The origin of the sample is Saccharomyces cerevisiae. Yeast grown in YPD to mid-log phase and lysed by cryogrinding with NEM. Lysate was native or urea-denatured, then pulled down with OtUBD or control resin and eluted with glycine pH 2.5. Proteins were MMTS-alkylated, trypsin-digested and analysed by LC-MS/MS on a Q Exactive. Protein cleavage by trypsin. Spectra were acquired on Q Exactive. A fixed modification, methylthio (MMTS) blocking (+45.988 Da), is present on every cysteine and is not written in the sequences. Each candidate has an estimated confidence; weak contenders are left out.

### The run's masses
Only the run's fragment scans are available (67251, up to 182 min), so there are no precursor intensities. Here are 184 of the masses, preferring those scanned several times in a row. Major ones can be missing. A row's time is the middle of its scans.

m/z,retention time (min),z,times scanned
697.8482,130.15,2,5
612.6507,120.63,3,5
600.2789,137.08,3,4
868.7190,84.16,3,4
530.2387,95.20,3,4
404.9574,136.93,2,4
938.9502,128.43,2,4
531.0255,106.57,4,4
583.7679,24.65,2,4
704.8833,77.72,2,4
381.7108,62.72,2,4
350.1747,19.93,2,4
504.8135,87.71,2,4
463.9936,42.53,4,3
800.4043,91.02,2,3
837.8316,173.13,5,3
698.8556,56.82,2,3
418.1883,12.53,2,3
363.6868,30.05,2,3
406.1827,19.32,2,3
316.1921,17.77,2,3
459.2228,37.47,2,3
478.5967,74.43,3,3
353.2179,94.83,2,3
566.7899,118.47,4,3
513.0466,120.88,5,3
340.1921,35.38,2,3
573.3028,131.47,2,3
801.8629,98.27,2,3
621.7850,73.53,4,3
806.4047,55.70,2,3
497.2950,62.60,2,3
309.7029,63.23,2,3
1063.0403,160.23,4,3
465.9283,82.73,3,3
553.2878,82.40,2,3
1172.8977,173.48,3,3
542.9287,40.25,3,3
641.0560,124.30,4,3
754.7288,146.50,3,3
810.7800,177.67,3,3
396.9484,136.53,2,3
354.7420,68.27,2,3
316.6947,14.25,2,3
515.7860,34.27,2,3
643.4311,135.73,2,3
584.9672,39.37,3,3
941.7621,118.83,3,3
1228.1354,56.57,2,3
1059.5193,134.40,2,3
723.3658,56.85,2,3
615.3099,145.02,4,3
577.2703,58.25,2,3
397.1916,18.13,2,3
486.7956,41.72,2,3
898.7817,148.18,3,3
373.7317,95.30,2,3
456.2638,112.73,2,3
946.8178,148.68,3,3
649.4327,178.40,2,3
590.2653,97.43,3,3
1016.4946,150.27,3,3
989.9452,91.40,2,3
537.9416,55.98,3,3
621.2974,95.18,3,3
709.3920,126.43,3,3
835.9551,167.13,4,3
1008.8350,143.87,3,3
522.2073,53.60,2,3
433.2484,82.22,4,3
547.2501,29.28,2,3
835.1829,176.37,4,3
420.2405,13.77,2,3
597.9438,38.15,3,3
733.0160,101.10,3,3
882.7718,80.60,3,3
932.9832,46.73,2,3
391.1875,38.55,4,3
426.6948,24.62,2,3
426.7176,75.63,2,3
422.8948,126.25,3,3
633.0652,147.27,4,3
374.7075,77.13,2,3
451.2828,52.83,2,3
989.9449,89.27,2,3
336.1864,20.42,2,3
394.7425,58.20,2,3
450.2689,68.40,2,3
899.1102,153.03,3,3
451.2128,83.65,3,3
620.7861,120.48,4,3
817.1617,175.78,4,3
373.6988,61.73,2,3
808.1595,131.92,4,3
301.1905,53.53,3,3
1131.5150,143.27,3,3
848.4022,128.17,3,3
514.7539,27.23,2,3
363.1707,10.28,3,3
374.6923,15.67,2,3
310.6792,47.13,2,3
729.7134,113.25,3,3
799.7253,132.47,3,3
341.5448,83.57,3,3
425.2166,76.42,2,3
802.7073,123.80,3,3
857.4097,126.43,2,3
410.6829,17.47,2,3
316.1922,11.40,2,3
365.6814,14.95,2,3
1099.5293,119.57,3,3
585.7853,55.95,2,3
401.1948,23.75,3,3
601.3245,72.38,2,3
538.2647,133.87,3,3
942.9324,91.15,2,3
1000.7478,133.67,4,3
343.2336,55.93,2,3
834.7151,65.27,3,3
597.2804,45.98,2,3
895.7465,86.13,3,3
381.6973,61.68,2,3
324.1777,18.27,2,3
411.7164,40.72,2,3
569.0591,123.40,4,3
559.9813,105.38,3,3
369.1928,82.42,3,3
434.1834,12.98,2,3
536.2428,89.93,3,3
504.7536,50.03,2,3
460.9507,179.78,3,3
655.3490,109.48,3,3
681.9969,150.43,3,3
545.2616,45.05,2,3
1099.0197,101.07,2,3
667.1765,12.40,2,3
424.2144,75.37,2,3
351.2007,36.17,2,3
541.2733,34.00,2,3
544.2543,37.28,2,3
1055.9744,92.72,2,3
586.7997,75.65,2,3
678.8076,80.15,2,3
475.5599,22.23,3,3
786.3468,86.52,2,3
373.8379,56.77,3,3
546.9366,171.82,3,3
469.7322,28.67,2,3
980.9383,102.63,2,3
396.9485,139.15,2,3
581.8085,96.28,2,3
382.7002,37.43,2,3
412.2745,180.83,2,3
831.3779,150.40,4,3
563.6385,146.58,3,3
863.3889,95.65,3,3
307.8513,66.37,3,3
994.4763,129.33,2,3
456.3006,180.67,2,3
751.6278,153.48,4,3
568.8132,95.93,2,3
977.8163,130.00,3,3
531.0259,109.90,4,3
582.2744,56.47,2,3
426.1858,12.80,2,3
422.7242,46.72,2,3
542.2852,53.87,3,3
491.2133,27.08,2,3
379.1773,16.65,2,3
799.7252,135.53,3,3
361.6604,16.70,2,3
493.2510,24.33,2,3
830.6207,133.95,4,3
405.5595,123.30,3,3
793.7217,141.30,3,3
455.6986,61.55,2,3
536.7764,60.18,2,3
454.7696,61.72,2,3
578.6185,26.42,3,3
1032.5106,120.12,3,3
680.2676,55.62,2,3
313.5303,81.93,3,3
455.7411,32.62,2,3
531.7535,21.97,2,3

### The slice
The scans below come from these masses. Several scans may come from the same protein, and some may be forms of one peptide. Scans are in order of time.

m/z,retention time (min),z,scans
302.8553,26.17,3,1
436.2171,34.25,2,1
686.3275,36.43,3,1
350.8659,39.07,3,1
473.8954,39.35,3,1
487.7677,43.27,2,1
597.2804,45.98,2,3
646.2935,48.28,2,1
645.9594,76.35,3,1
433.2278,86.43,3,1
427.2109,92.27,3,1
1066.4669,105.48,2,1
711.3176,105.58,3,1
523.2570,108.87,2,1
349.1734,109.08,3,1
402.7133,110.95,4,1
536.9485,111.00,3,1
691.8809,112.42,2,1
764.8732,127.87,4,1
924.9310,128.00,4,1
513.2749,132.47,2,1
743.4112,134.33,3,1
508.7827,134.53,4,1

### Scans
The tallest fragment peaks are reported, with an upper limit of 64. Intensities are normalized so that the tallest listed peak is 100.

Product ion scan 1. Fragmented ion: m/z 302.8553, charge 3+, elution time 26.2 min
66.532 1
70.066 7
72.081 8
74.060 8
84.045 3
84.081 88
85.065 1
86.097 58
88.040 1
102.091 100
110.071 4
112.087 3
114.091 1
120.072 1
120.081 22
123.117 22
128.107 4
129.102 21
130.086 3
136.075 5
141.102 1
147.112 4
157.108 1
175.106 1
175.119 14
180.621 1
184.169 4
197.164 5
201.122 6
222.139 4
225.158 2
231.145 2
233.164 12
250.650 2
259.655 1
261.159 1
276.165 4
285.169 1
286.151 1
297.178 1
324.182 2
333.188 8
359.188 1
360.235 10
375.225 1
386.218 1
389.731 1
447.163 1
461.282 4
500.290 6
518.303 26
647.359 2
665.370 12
Candidates, best first:
  KIFGTGKR | 99%
Peak identities:
84.081	imm(K-NH3)
86.097	imm(L/I)
518.303	y5
120.081	imm(F)
175.119	y1
665.370	y6
360.235	y3
333.188	y6^2+
74.060	imm(T)
500.290	y5-H2O
461.282	y4
222.139	y4-H2O^2+
112.087	imm(R-NH3)
250.650	y5-H2O^2+
647.359	y6-H2O
324.182	y6-H2O^2+
231.145	y4^2+
225.158	b2-NH3
180.621	y3^2+
259.655	y5^2+
157.108	y1-H2O
389.731	y7^2+
297.178	parent-NH3^3+

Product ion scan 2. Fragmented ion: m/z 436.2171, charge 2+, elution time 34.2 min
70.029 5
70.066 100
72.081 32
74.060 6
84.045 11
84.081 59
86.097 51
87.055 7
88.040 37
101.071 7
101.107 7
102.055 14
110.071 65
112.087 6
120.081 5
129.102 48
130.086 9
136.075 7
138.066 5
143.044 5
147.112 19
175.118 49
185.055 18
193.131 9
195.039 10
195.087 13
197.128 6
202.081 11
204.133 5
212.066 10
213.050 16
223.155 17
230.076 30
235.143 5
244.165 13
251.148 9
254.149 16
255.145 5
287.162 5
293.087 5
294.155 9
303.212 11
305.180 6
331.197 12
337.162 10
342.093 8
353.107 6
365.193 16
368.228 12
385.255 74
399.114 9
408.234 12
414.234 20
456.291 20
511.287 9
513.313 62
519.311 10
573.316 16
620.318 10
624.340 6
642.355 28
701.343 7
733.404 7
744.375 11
Candidates, best first:
  DNEGAPLR | 99%
Peak identities:
70.066	imm(P)
385.255	y3
513.313	y5
86.097	imm(L/I)
175.118	y1
88.040	a1
230.076	b2
642.355	y6
456.291	y4
213.050	b2-NH3
102.055	imm(E)
368.228	y3-NH3
84.045	imm(E-H2O)
202.081	a2
212.066	b2-H2O
399.114	b4-NH3
342.093	b3-NH3
87.055	imm(N)
112.087	imm(R-NH3)
624.340	y6-H2O

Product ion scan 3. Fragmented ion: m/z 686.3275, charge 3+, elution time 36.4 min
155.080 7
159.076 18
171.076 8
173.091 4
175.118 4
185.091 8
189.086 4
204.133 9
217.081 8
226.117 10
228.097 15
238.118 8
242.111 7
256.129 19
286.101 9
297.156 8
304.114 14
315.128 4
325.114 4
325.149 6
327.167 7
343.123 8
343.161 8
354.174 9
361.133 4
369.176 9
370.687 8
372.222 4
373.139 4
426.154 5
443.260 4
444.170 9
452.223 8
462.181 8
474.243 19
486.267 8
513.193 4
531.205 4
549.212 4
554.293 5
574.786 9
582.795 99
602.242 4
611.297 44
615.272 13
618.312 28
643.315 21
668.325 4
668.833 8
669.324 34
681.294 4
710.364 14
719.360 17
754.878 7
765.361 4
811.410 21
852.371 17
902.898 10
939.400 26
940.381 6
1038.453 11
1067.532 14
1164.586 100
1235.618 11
Candidates, best first:
  GTSDTSATTAPGAQTVHNQGR | 99%
Peak identities:
1164.586	y11
582.795	y11^2+
611.297	y5
618.312	y12^2+
811.410	y7
474.243	y4
159.076	b2
719.360	y14^2+
228.097	b3-H2O
710.364	y6
304.114	TSD internal
1067.532	y10
1235.618	y12
226.117	APG internal
354.174	PGAQ internal
286.101	TSD-H2O internal
444.170	b5-H2O
343.123	b4-H2O
668.833	y13^2+
297.156	APGA internal
452.223	TVHN internal
462.181	b5
217.081	DT internal
171.076	TS-H2O internal
155.080	PG internal
754.878	y15^2+
327.167	TAPG internal
554.293	PGAQTV internal
189.086	TS internal
602.242	b7-H2O
531.205	b6-H2O
361.133	b4
175.118	y1
173.091	AT internal
549.212	b6

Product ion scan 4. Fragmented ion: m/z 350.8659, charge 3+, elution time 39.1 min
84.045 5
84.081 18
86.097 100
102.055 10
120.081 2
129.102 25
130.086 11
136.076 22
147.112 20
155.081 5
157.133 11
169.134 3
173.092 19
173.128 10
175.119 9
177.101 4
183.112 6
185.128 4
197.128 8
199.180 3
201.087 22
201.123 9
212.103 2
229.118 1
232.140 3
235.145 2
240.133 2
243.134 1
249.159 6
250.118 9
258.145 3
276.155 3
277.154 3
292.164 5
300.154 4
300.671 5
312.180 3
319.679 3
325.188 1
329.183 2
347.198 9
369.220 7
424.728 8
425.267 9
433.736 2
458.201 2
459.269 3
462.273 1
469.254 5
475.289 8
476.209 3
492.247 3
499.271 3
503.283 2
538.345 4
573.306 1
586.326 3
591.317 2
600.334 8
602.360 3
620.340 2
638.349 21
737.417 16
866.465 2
Candidates, best first:
  LAEVYKAEK | 99%
Peak identities:
86.097	imm(L/I)
129.102	y1-H2O
201.087	AE internal
136.076	imm(Y)
638.349	y5
147.112	y1
173.092	AE-CO internal
84.081	imm(K-NH3)
737.417	y6
157.133	a2
130.086	y1-NH3
102.055	imm(E)
347.198	y3
201.123	EV-CO internal
424.728	y7-H2O^2+
475.289	y4
369.220	y6^2+
469.254	y8^2+
84.045	imm(E-H2O)
292.164	YK internal
185.128	b2
300.154	AEV internal
258.145	y2-H2O
276.155	y2
319.679	y5^2+
492.247	YKAE internal
866.465	y7
433.736	y7^2+
620.340	y5-H2O
329.183	y3-H2O
229.118	EV internal
462.273	VYKA internal

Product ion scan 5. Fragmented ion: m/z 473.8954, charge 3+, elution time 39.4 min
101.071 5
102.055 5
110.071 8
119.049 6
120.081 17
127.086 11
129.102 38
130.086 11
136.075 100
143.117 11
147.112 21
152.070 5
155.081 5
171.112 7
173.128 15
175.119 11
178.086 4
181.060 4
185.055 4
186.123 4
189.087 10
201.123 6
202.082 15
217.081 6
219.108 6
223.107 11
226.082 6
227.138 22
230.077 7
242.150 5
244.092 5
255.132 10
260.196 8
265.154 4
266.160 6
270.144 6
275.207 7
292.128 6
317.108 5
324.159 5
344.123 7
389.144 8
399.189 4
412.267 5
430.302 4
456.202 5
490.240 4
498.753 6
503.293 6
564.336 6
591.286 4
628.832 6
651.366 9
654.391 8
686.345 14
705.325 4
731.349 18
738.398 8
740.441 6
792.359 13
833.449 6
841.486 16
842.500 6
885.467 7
Candidates, best first:
  ENYQFSSSTTKK | 99%
Peak identities:
136.075	imm(Y)
129.102	y1-H2O
147.112	y1
120.081	imm(F)
130.086	y1-NH3
651.366	y6
389.144	b3-H2O
738.398	y7
275.207	y2
885.467	y8
564.336	y5
498.753	y9-NH3^2+
226.082	b2-H2O
102.055	a1
244.092	b2
101.071	imm(Q)

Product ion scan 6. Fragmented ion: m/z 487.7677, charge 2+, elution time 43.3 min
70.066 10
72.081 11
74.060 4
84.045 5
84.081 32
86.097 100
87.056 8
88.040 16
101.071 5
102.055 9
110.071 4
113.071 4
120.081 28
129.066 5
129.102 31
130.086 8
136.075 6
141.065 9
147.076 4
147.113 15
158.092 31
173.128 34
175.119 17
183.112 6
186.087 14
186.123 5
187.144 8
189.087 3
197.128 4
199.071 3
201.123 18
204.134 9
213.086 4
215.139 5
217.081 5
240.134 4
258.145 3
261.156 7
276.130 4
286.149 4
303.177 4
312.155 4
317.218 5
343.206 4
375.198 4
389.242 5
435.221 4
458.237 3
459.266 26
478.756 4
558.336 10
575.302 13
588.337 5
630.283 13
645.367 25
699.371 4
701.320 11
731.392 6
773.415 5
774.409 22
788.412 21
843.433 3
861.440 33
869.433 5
Candidates, best first:
  ISESVGVQR | 99%
Peak identities:
86.097	imm(L/I)
173.128	a2
861.440	y8
158.092	y1-NH3
459.266	y4
645.367	y6
774.409	y7
201.123	b2
175.119	y1
72.081	imm(V)
558.336	y5
102.055	imm(E)
183.112	b2-H2O
84.045	imm(E-H2O)
101.071	imm(Q)
217.081	SE internal
303.177	y2
478.756	parent-H2O^2+
286.149	y2-NH3
312.155	b3-H2O
189.087	SE-CO internal
199.071	SE-H2O internal
843.433	y8-H2O
Likely co-fragmented peptide: NAGGVGELEK (2+, m/z 487.25): y1 147.113, b2 186.087, y3 389.242, y5 575.302, y7 731.392, y8 788.412

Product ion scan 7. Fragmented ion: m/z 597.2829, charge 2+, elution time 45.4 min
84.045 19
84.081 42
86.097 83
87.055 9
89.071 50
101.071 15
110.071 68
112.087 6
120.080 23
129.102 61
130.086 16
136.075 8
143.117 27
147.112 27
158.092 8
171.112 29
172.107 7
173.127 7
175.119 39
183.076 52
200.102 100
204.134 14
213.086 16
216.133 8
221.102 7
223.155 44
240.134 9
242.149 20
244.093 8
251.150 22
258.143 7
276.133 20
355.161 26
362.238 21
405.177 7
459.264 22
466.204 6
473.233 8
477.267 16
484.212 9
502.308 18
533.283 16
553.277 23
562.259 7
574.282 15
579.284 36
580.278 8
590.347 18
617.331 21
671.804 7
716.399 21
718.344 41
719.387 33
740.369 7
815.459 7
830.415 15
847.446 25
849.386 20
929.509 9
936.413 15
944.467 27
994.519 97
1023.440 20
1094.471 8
Candidates, best first:
  VASSMGSDIGNR | 99%
Peak identities:
86.097	imm(L/I)
718.344	y7
175.119	y1
171.112	b2
143.117	a2
459.264	y4
849.386	y8
1023.440	y10
574.282	y5
936.413	y9
240.134	b3-H2O
87.055	imm(N)
1094.471	y11
158.092	y1-NH3
258.143	b3
112.087	imm(R-NH3)
Likely co-fragmented peptide: AQFQELDSKK (2+, m/z 597.31): y1 147.112, b2 200.102, y3 362.238, y4 477.267, y5 590.347, y6 719.387, y7 847.446, y8 994.519

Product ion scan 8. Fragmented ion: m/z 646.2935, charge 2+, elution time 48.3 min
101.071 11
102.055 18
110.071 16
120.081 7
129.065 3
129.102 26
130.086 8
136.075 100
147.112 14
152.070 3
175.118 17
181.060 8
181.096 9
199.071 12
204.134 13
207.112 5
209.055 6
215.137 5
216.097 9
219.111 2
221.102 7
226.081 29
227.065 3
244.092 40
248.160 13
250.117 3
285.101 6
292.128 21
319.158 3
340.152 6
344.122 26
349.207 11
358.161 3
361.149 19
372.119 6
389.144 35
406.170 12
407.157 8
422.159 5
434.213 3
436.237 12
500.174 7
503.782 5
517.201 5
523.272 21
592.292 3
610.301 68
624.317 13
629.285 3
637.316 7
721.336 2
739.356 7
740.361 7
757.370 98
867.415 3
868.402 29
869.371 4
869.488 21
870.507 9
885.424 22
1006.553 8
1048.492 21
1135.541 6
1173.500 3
Against scan 5, this peptide measures about 128.09 Da lighter. Recurring here: that scan's b2 and y1. Shifted by that mass: that scan's y5 to 436.237 (y4 here), y6 to 523.272 (y5 here), y7 to 610.301 (y6 here), y8 to 757.370 (y7 here).
Candidates, best first:
  ENYQFSSSTTK | 99%
Peak identities:
136.075	imm(Y)
757.370	y7
610.301	y6
244.092	b2
389.144	b3-H2O
868.402	y8-NH3
226.081	b2-H2O
129.102	y1-H2O
885.424	y8
292.128	YQ internal
1048.492	y9
523.272	y5
102.055	a1
147.112	y1
248.160	y2
436.237	y4
406.170	NYQ internal
349.207	y3
101.071	imm(Q)
216.097	a2
130.086	y1-NH3
407.157	b3
120.081	imm(F)
739.356	y7-H2O
517.201	b4-H2O
592.292	y6-H2O
434.213	y8-H2O^2+
867.415	y8-H2O
227.065	b2-NH3

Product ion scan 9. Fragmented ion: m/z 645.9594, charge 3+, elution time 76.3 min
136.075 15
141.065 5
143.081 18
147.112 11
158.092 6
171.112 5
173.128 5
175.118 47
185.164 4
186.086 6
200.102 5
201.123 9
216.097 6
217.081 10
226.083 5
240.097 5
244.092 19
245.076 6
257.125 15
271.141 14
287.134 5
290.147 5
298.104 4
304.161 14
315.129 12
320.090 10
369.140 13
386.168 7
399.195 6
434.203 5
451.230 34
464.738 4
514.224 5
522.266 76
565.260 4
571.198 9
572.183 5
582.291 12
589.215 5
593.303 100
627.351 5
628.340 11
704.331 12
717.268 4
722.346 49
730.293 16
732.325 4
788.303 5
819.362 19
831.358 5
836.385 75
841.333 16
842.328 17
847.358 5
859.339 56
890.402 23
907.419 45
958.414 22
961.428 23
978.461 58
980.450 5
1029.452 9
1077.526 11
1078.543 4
Candidates, best first:
  AAQQDTDEVAANEAAFER | 99%
Peak identities:
593.303	y5
522.266	y4
836.385	y7
978.461	y9
859.339	b8
722.346	y6
175.118	y1
907.419	y8
451.230	y3
961.428	y9-NH3
890.402	y8-NH3
958.414	b9
244.092	QD internal
819.362	y7-NH3
143.081	b2
842.328	b8-H2O M+1
730.293	b7
841.333	b8-H2O
257.125	QQ internal
271.141	b3
304.161	y2
315.129	ANE internal
704.331	y6-H2O
1077.526	y10
217.081	DT internal
1029.452	b10
386.168	AANE internal
245.076	DE internal
216.097	QD-CO internal
186.086	AN internal
158.092	y1-NH3
399.195	b4
290.147	AAF internal
514.224	b5
171.112	VA internal
287.134	y2-NH3
200.102	AQ internal
434.203	y3-NH3

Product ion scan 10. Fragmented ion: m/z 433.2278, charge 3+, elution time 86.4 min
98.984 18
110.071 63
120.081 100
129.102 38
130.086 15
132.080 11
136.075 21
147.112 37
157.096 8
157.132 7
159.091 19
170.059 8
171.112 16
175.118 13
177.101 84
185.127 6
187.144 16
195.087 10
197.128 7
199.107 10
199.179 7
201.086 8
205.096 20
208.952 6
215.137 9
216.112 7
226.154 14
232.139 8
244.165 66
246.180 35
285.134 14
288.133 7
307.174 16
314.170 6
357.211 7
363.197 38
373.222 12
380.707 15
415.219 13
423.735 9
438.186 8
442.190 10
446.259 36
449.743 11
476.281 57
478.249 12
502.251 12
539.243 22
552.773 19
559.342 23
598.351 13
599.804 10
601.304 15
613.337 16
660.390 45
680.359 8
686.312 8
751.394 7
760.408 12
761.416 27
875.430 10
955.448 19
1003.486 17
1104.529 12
Candidates, best first:
  VGWGHYSGPLPK | 99%
Peak identities:
244.165	y2
110.071	imm(H)
129.102	a2
147.112	y1
761.416	y7
136.075	imm(Y)
159.091	imm(W)
130.086	y1-NH3
226.154	y2-H2O
598.351	y6
478.249	y9^2+
449.743	y8^2+
599.804	y11^2+
438.186	GWGH internal
157.096	b2

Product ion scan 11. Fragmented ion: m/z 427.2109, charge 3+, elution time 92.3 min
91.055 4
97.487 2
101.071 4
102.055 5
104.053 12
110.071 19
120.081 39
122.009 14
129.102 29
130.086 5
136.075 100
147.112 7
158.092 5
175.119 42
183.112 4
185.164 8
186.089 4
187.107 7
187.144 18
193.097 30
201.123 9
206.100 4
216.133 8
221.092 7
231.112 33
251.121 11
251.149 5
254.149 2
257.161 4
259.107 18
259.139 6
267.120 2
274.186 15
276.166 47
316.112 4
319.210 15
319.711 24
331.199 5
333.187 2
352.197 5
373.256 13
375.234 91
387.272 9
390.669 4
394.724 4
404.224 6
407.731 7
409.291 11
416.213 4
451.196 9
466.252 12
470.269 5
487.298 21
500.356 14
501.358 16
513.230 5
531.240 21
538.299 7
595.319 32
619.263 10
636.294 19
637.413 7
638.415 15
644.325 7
Candidates, best first:
  SKAEDICNVVR | 99%
Peak identities:
175.119	y1
531.240	b5
487.298	y4
636.294	y5
274.186	y2
373.256	y3
619.263	y5-NH3
216.133	b2
644.325	b6
102.055	imm(E)
470.269	y4-NH3
158.092	y1-NH3
513.230	b5-H2O
416.213	b4
257.161	y2-NH3

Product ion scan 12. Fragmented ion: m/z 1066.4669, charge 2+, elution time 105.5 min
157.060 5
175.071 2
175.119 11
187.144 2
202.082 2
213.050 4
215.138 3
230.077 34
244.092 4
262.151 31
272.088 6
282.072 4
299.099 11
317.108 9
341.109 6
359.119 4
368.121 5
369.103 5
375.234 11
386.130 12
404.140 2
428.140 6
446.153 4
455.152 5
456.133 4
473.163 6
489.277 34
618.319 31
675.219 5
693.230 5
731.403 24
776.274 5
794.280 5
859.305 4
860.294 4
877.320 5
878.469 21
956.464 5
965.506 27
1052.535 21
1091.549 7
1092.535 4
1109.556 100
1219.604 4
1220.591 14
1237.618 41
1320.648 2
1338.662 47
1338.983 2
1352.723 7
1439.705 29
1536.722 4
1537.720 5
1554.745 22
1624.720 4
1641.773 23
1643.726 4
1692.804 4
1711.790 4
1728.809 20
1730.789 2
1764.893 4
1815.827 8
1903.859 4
Candidates, best first:
  NDSSSSDTTQGSSFLENISR | 90%
Peak identities:
1109.556	y10
1338.662	y12
1237.618	y11
489.277	y4
230.077	b2
262.151	y2
618.319	y5
1439.705	y13
965.506	y8
731.403	y6
1641.773	y15
1554.745	y14
1052.535	y9
878.469	y7
1728.809	y16
1220.591	y11-NH3
386.130	b4-H2O
375.234	y3
299.099	b3-H2O
175.119	y1
317.108	b3
1815.827	y17
1091.549	y10-H2O
473.163	b5-H2O
693.230	b7
1537.720	y14-NH3
877.320	b9-H2O
776.274	b8-H2O
675.219	b7-H2O
157.060	SS-H2O internal
794.280	b8
244.092	EN internal
1536.722	y14-H2O
1219.604	y11-H2O
1092.535	y10-NH3
213.050	b2-NH3
202.082	a2
175.071	SS internal
404.140	b4
1320.648	y12-H2O

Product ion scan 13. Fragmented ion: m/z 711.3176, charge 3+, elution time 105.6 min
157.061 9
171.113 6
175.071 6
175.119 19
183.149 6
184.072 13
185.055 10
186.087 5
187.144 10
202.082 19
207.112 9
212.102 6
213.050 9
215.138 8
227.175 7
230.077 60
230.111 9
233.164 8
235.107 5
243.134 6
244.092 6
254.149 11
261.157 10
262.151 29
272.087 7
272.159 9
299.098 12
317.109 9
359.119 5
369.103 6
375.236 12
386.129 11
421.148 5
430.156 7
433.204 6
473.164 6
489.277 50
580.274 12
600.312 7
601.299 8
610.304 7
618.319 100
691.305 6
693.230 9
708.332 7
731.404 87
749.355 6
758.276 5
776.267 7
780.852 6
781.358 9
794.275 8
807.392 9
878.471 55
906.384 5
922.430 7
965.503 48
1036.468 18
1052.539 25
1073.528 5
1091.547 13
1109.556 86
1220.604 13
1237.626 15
Same neutral mass as scan 12, at another charge and at about the same time. Shared peaks include that scan's y4, y5, y6, y7, y8, y9, y10 and y11.
Candidates, best first:
  NDSSSSDTTQGSSFLENISR | 99%
Peak identities:
618.319	y5
731.404	y6
1109.556	y10
230.077	b2
878.471	y7
489.277	y4
965.503	y8
262.151	y2
1052.539	y9
202.082	a2
175.119	y1
1237.626	y11
1091.547	y10-H2O
375.236	y3
299.098	b3-H2O
386.129	b4-H2O
693.230	b7
317.109	b3
207.112	SF-CO internal
213.050	b2-NH3
157.061	SS-H2O internal
794.275	b8
601.299	y5-NH3
215.138	LE-CO internal
610.304	y11-H2O^2+
600.312	y5-H2O
776.267	b8-H2O
175.071	SS internal
473.164	b5-H2O
244.092	EN internal
243.134	LE internal
186.087	QG internal
235.107	SF internal

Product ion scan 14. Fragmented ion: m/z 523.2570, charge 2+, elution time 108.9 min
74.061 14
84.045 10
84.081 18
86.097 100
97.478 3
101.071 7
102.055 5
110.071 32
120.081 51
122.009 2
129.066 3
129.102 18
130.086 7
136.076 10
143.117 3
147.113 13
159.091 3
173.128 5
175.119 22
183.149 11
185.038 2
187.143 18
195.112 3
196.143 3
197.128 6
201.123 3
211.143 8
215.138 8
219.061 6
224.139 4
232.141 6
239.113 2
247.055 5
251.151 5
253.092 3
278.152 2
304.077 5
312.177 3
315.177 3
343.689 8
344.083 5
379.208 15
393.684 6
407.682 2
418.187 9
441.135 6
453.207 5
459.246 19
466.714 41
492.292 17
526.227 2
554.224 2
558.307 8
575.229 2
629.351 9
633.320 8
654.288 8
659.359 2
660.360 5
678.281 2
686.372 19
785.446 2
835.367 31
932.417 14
Candidates, best first:
  LPCGHIFGR | 99%
Peak identities:
86.097	imm(L/I)
120.081	imm(F)
466.714	y8^2+
110.071	imm(H)
835.367	y7
175.119	y1
686.372	y6
492.292	y4
379.208	y3
932.417	y8
183.149	a2
629.351	y5
418.187	y7^2+
211.143	b2
343.689	y6^2+
219.061	PC-CO internal
441.135	PCGH internal
232.141	y2
247.055	PC internal
251.151	HI internal
304.077	PCG internal
344.083	CGH internal
315.177	y5^2+
554.224	b5
526.227	a5

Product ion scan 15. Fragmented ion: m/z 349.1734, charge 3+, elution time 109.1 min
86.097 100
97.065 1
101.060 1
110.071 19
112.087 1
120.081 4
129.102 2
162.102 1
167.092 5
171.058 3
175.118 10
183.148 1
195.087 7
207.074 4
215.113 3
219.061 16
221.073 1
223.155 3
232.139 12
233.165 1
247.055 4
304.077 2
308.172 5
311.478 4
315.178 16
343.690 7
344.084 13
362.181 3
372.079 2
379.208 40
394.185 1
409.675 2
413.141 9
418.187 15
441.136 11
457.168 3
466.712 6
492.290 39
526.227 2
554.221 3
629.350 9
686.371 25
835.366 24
The same neutral mass as scan 14, at another charge and at about the same time. The peaks in common include scan 14's y4, y5, y5^2+, y6, y6^2+, y7, y7^2+ and y8^2+.
Candidates, best first:
  LPCGHIFGR | 99%
Peak identities:
86.097	imm(L/I)
379.208	y3
492.290	y4
686.371	y6
835.366	y7
110.071	imm(H)
315.178	y5^2+
219.061	PC-CO internal
418.187	y7^2+
344.084	CGH internal
232.139	y2
441.136	PCGH internal
175.118	y1
629.350	y5
195.087	GH internal
343.690	y6^2+
466.712	y8^2+
167.092	GH-CO internal
308.172	GHI internal
247.055	PC internal
120.081	imm(F)
311.478	y8^3+
362.181	y3-NH3
457.168	CGHI internal
554.221	b5
215.113	y2-NH3
526.227	a5
409.675	y7-NH3^2+
304.077	PCG internal
183.148	a2
112.087	imm(R-NH3)

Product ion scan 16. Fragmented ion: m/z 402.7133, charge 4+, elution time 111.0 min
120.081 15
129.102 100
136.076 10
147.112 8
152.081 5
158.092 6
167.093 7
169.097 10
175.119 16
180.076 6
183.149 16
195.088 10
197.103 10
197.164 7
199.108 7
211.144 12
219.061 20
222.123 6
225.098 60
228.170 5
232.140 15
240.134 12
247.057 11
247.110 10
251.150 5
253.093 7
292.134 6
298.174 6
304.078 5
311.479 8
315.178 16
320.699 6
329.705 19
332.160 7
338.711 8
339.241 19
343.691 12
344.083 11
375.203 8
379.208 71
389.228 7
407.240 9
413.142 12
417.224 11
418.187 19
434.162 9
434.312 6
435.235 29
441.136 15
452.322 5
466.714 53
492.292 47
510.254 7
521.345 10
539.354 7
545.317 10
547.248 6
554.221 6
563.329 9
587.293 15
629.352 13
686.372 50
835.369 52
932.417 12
Against scan 14, the neutral mass is about 562.32 Da heavier. Recurring here: that scan's y5, y5^2+, y6, y6^2+, y7, y7^2+, y8 and y8^2+.
Candidates, best first:
  HSPIKLPCGHIFGR | 99%
Peak identities:
379.208	y3
225.098	b2
466.714	y8^2+
835.369	y7
686.372	y6
492.292	y4
435.235	b4
219.061	PC-CO internal
329.705	b6-H2O^2+
418.187	y7^2+
339.241	PIK internal
175.119	y1
315.178	y5^2+
183.149	PI-CO internal
441.136	PCGH internal
120.081	imm(F)
232.140	y2
629.352	y5
932.417	y8
211.144	PI internal
343.691	y6^2+
417.224	b4-H2O
247.057	PC internal
344.083	CGH internal
545.317	b5-H2O
195.088	GH internal
197.103	a2
407.240	a4
563.329	b5
338.711	b6^2+
311.479	y8^3+
167.093	GH-CO internal
554.221	PCGHI internal
298.174	SPI internal
158.092	y1-NH3
304.078	PCG internal
251.150	HI internal
452.322	PIKL internal

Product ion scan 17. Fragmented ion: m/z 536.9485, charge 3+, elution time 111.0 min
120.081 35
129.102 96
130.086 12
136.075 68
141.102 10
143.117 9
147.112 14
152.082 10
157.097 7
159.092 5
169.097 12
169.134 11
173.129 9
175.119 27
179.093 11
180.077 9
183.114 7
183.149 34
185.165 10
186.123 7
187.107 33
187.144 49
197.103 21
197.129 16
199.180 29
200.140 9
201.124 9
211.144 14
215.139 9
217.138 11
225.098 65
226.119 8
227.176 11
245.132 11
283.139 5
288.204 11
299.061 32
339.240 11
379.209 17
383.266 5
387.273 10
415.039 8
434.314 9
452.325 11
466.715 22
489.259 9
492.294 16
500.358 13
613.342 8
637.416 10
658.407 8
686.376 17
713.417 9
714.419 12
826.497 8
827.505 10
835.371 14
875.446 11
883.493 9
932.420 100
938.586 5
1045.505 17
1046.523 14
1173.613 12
Candidates, best first:
  HSPIKLPCGHIFGR with an M+1 precursor | 99%
Peak identities:
932.420	y8
225.098	b2
120.081	imm(F)
175.119	y1
466.715	y8^2+
197.103	a2
379.209	y3
686.376	y6
1045.505	y9
492.294	y4
835.371	y7
1173.613	y10
339.240	PIK internal
452.325	PIKL internal
658.407	b6-H2O

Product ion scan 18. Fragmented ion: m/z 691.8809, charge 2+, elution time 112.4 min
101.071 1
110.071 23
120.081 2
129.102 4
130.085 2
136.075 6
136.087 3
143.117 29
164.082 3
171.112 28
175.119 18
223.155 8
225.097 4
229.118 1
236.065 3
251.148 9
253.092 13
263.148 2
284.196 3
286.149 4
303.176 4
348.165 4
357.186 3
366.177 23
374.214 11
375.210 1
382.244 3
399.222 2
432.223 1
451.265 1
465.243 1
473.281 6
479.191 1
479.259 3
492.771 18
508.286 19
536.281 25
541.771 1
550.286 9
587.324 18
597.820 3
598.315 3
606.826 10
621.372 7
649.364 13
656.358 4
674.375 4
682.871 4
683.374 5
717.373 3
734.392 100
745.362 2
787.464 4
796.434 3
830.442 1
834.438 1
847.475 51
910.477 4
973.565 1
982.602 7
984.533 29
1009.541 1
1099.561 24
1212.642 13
Candidates, best first:
  AVLDHIFNVAQR | 99%
Peak identities:
734.392	y6
847.475	y7
143.117	a2
984.533	y8
171.112	b2
536.281	b5
1099.561	y9
366.177	LDH internal
110.071	imm(H)
508.286	a5
587.324	y5
175.119	y1
492.771	y8^2+
253.092	DH internal
649.364	b6
1212.642	y10
374.214	y3
606.826	y10^2+
550.286	y9^2+
251.148	HI internal
223.155	HI-CO internal
621.372	a6
473.281	y4
683.374	parent-H2O^2+ M+1
910.477	b8
656.358	y11^2+
682.871	parent-H2O^2+
286.149	y2-NH3
303.176	y2
225.097	DH-CO internal
597.820	y10-H2O^2+
796.434	b7
284.196	b3
479.259	LDHI internal
717.373	y6-NH3
598.315	y10-NH3^2+
357.186	y3-NH3
399.222	b4
120.081	imm(F)
229.118	LD internal
830.442	y7-NH3
465.243	VLDH internal
101.071	imm(Q)
541.771	y9-NH3^2+
1009.541	b9
432.223	FNVA internal

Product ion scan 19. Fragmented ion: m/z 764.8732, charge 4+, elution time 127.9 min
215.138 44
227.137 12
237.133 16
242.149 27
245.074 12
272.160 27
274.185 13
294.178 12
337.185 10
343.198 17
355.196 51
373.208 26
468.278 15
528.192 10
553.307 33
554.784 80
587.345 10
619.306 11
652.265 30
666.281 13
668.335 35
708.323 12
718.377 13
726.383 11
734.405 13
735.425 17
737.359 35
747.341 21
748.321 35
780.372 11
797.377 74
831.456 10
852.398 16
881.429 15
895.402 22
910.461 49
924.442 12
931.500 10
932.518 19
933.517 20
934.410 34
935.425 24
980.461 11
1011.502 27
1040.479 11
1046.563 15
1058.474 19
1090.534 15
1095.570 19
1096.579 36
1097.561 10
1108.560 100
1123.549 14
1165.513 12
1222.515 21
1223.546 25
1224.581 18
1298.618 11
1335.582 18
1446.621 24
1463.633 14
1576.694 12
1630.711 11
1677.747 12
Candidates, best first:
  SALTIQLTQSHFVDEYDPTIEDSYRK | 90%
Peak identities:
1108.560	y9
554.784	y9^2+
797.377	y6
355.196	b4-H2O
910.461	y7
668.335	y5
553.307	y4
1011.502	y8
272.160	b3
373.208	b4
343.198	TIQ internal
468.278	b5-H2O
1630.711	y13

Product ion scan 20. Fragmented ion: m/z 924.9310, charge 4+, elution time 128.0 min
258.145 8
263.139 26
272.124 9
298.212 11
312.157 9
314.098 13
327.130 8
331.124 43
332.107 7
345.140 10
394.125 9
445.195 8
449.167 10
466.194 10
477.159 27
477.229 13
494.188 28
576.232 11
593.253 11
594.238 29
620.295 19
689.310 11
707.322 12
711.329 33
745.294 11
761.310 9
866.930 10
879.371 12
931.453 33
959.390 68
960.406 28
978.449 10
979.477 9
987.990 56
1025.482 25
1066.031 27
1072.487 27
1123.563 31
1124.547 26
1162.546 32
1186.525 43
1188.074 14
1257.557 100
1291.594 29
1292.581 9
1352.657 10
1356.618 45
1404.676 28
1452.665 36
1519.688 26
Candidates, best first:
  VYDDTIGDVDTQEDGVIETNIIEHYK[+114.0429]SEQEK | 85%
  none of these | 15%
Peak identities:
987.990	y15^2+
931.453	y14^2+
1162.546	y8
1123.563	y18^2+
594.238	b5
1291.594	y9
1404.676	y10
1066.031	y17^2+
263.139	b2
1025.482	y7
620.295	y5
1188.074	y19^2+
314.098	DDT-H2O internal
879.371	b8
707.322	b6
689.310	b6-H2O
576.232	b5-H2O
866.930	y13^2+
978.449	b9
345.140	DTQ internal
272.124	GDV internal
394.125	YDD internal
979.477	y15-NH3^2+
258.145	y2-H2O
445.195	DDTI internal
327.130	DTQ-H2O internal
332.107	DDT internal

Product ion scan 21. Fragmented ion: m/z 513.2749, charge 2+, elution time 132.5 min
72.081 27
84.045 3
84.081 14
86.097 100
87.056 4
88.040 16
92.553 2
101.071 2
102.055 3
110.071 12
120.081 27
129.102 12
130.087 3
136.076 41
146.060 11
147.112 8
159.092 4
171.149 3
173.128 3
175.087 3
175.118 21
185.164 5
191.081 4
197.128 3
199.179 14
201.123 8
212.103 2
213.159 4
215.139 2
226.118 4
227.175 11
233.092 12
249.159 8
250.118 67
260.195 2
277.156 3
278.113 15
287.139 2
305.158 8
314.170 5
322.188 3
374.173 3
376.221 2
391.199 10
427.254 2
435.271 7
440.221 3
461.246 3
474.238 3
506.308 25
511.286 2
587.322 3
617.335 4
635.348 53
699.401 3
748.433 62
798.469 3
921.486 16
Candidates, best first:
  NYLEAIFR | 99%
Peak identities:
86.097	imm(L/I)
250.118	a2
748.433	y6
635.348	y5
136.076	imm(Y)
120.081	imm(F)
506.308	y4
175.118	y1
278.113	b2
391.199	b3
249.159	YL-CO internal
305.158	y2-NH3
435.271	y3
314.170	LEA internal
87.056	a1
617.335	y5-H2O
84.045	imm(E-H2O)
102.055	imm(E)
322.188	y2
277.156	YL internal
374.173	b3-NH3
427.254	LEAI internal

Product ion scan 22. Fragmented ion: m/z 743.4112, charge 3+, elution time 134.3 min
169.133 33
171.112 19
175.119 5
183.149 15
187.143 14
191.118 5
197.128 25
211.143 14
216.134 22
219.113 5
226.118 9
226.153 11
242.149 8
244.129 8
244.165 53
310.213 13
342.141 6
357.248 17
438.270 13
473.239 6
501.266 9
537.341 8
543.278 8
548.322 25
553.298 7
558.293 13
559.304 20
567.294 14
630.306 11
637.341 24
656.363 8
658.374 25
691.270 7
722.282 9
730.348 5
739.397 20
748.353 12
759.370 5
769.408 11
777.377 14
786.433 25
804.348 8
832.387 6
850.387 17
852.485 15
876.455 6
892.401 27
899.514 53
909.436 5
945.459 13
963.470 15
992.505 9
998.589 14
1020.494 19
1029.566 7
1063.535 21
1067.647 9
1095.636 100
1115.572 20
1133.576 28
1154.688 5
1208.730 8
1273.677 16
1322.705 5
Candidates, best first:
  GISKDEFDKLPVLQVSDLPK | 99%
Peak identities:
1095.636	y10
244.165	y2
899.514	y8
169.133	PV-CO internal
1133.576	b10
892.401	b8
197.128	PV internal
548.322	y10^2+
786.433	y7
658.374	y6
216.134	SK internal
559.304	y5
1115.572	b10-H2O
1020.494	b9
171.112	b2
357.248	y3
183.149	LP-CO internal
998.589	y9
777.377	b7
211.143	LP internal
567.294	b10^2+
558.293	b10-H2O^2+
438.270	PVLQ internal
310.213	LPV internal
769.408	y7-NH3
226.153	y2-H2O
630.306	b6
501.266	b5
992.505	a9
242.149	LQ internal
537.341	PVLQV internal
1208.730	y11
244.129	KD internal
1029.566	y18^2+
759.370	b7-H2O

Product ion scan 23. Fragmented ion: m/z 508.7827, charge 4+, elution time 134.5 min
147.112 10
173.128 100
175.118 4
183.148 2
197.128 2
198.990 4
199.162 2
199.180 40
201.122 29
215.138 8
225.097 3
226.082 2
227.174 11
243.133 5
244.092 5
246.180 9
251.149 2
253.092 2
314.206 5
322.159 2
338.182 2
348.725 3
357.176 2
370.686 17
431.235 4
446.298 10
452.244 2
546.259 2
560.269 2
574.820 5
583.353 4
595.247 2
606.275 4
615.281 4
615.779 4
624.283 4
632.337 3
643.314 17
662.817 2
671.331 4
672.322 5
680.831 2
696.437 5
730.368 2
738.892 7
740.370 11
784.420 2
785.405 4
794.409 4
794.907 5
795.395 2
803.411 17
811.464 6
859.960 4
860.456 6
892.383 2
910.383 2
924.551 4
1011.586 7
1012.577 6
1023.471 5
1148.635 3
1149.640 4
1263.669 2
Candidates, best first:
  SLLIENVDHSIDLHSIVK | 99%
Peak identities:
173.128	a2
199.180	LL-CO internal
201.122	b2
803.411	y14^2+
227.174	LL internal
446.298	y4
147.112	y1
246.180	y2
215.138	y4-NH3^2+
1011.586	y9
738.892	y13^2+
860.456	y15^2+ M+1
811.464	y7
574.820	y10^2+
243.133	IE internal
696.437	y6
794.907	y14-NH3^2+
244.092	EN internal
314.206	b3
924.551	y8
859.960	y15^2+
1149.640	y10 M+1
785.405	b14-NH3^2+
583.353	y5
794.409	y14-H2O^2+
225.097	HS internal
1148.635	y10
632.337	y11^2+
348.725	y6^2+
253.092	DH internal
730.368	y13-NH3^2+
1263.669	y11
338.182	HSI internal
357.176	IEN internal
251.149	LH internal
226.082	EN-H2O internal

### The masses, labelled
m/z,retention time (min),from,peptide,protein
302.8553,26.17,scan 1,KIFGTGKR,RPS24A
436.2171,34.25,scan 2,DNEGAPLR,SAN1
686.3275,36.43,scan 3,GTSDTSATTAPGAQTVHNQGR,SAN1
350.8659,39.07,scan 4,LAEVYKAEK,RPS24A
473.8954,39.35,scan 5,ENYQFSSSTTKK,MUP1
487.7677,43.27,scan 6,ISESVGVQR,SAN1
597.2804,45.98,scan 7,VASSMGSDIGNR,NAB6
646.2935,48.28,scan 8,ENYQFSSSTTK,MUP1
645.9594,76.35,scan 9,AAQQDTDEVAANEAAFER,SAN1
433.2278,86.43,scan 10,VGWGHYSGPLPK,NAB6
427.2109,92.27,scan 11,SKAEDICNVVR,NAB6
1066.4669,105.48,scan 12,NDSSSSDTTQGSSFLENISR,SAN1
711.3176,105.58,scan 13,NDSSSSDTTQGSSFLENISR,SAN1
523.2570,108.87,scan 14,LPCGHIFGR,SAN1
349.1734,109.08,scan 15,LPCGHIFGR,SAN1
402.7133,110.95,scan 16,HSPIKLPCGHIFGR,SAN1
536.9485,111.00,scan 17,HSPIKLPCGHIFGR with an M+1 precursor,SAN1
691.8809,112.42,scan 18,AVLDHIFNVAQR,SAN1
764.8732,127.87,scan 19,SALTIQLTQSHFVDEYDPTIEDSYRK,RAS2
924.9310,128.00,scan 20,VYDDTIGDVDTQEDGVIETNIIEHYK[+114.0429]SEQEK,MUP1
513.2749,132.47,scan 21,NYLEAIFR,MUP1
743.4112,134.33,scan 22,GISKDEFDKLPVLQVSDLPK,SAN1
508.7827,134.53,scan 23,SLLIENVDHSIDLHSIVK,NAB6

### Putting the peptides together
- Scans 1 and 4: 2 peptides of Small ribosomal subunit protein eS24A (RPS24A, P0CX31). These scans cover residues 44-52 and 117-124 of its 135 residues.
- Scans 2, 3, 6, 9, 12, 13, 14, 15, 16, 17, 18 and 22: 9 peptides of Protein SAN1 (SAN1, P22470). These scans cover residues 140-159, 201-208, 250-263, 283-309 and 459-511 of its 610 residues.
- Scans 5, 8, 20 and 21: 4 peptides of High-affinity methionine permease (MUP1, P50276). These scans cover residues 17-28, 129-136 and 542-572 of its 574 residues.
- Scans 7, 10, 11 and 23: 4 peptides of RNA-binding protein NAB6 (NAB6, Q03735). These scans cover residues 215-232, 642-653, 664-674 and 721-732 of its 1134 residues.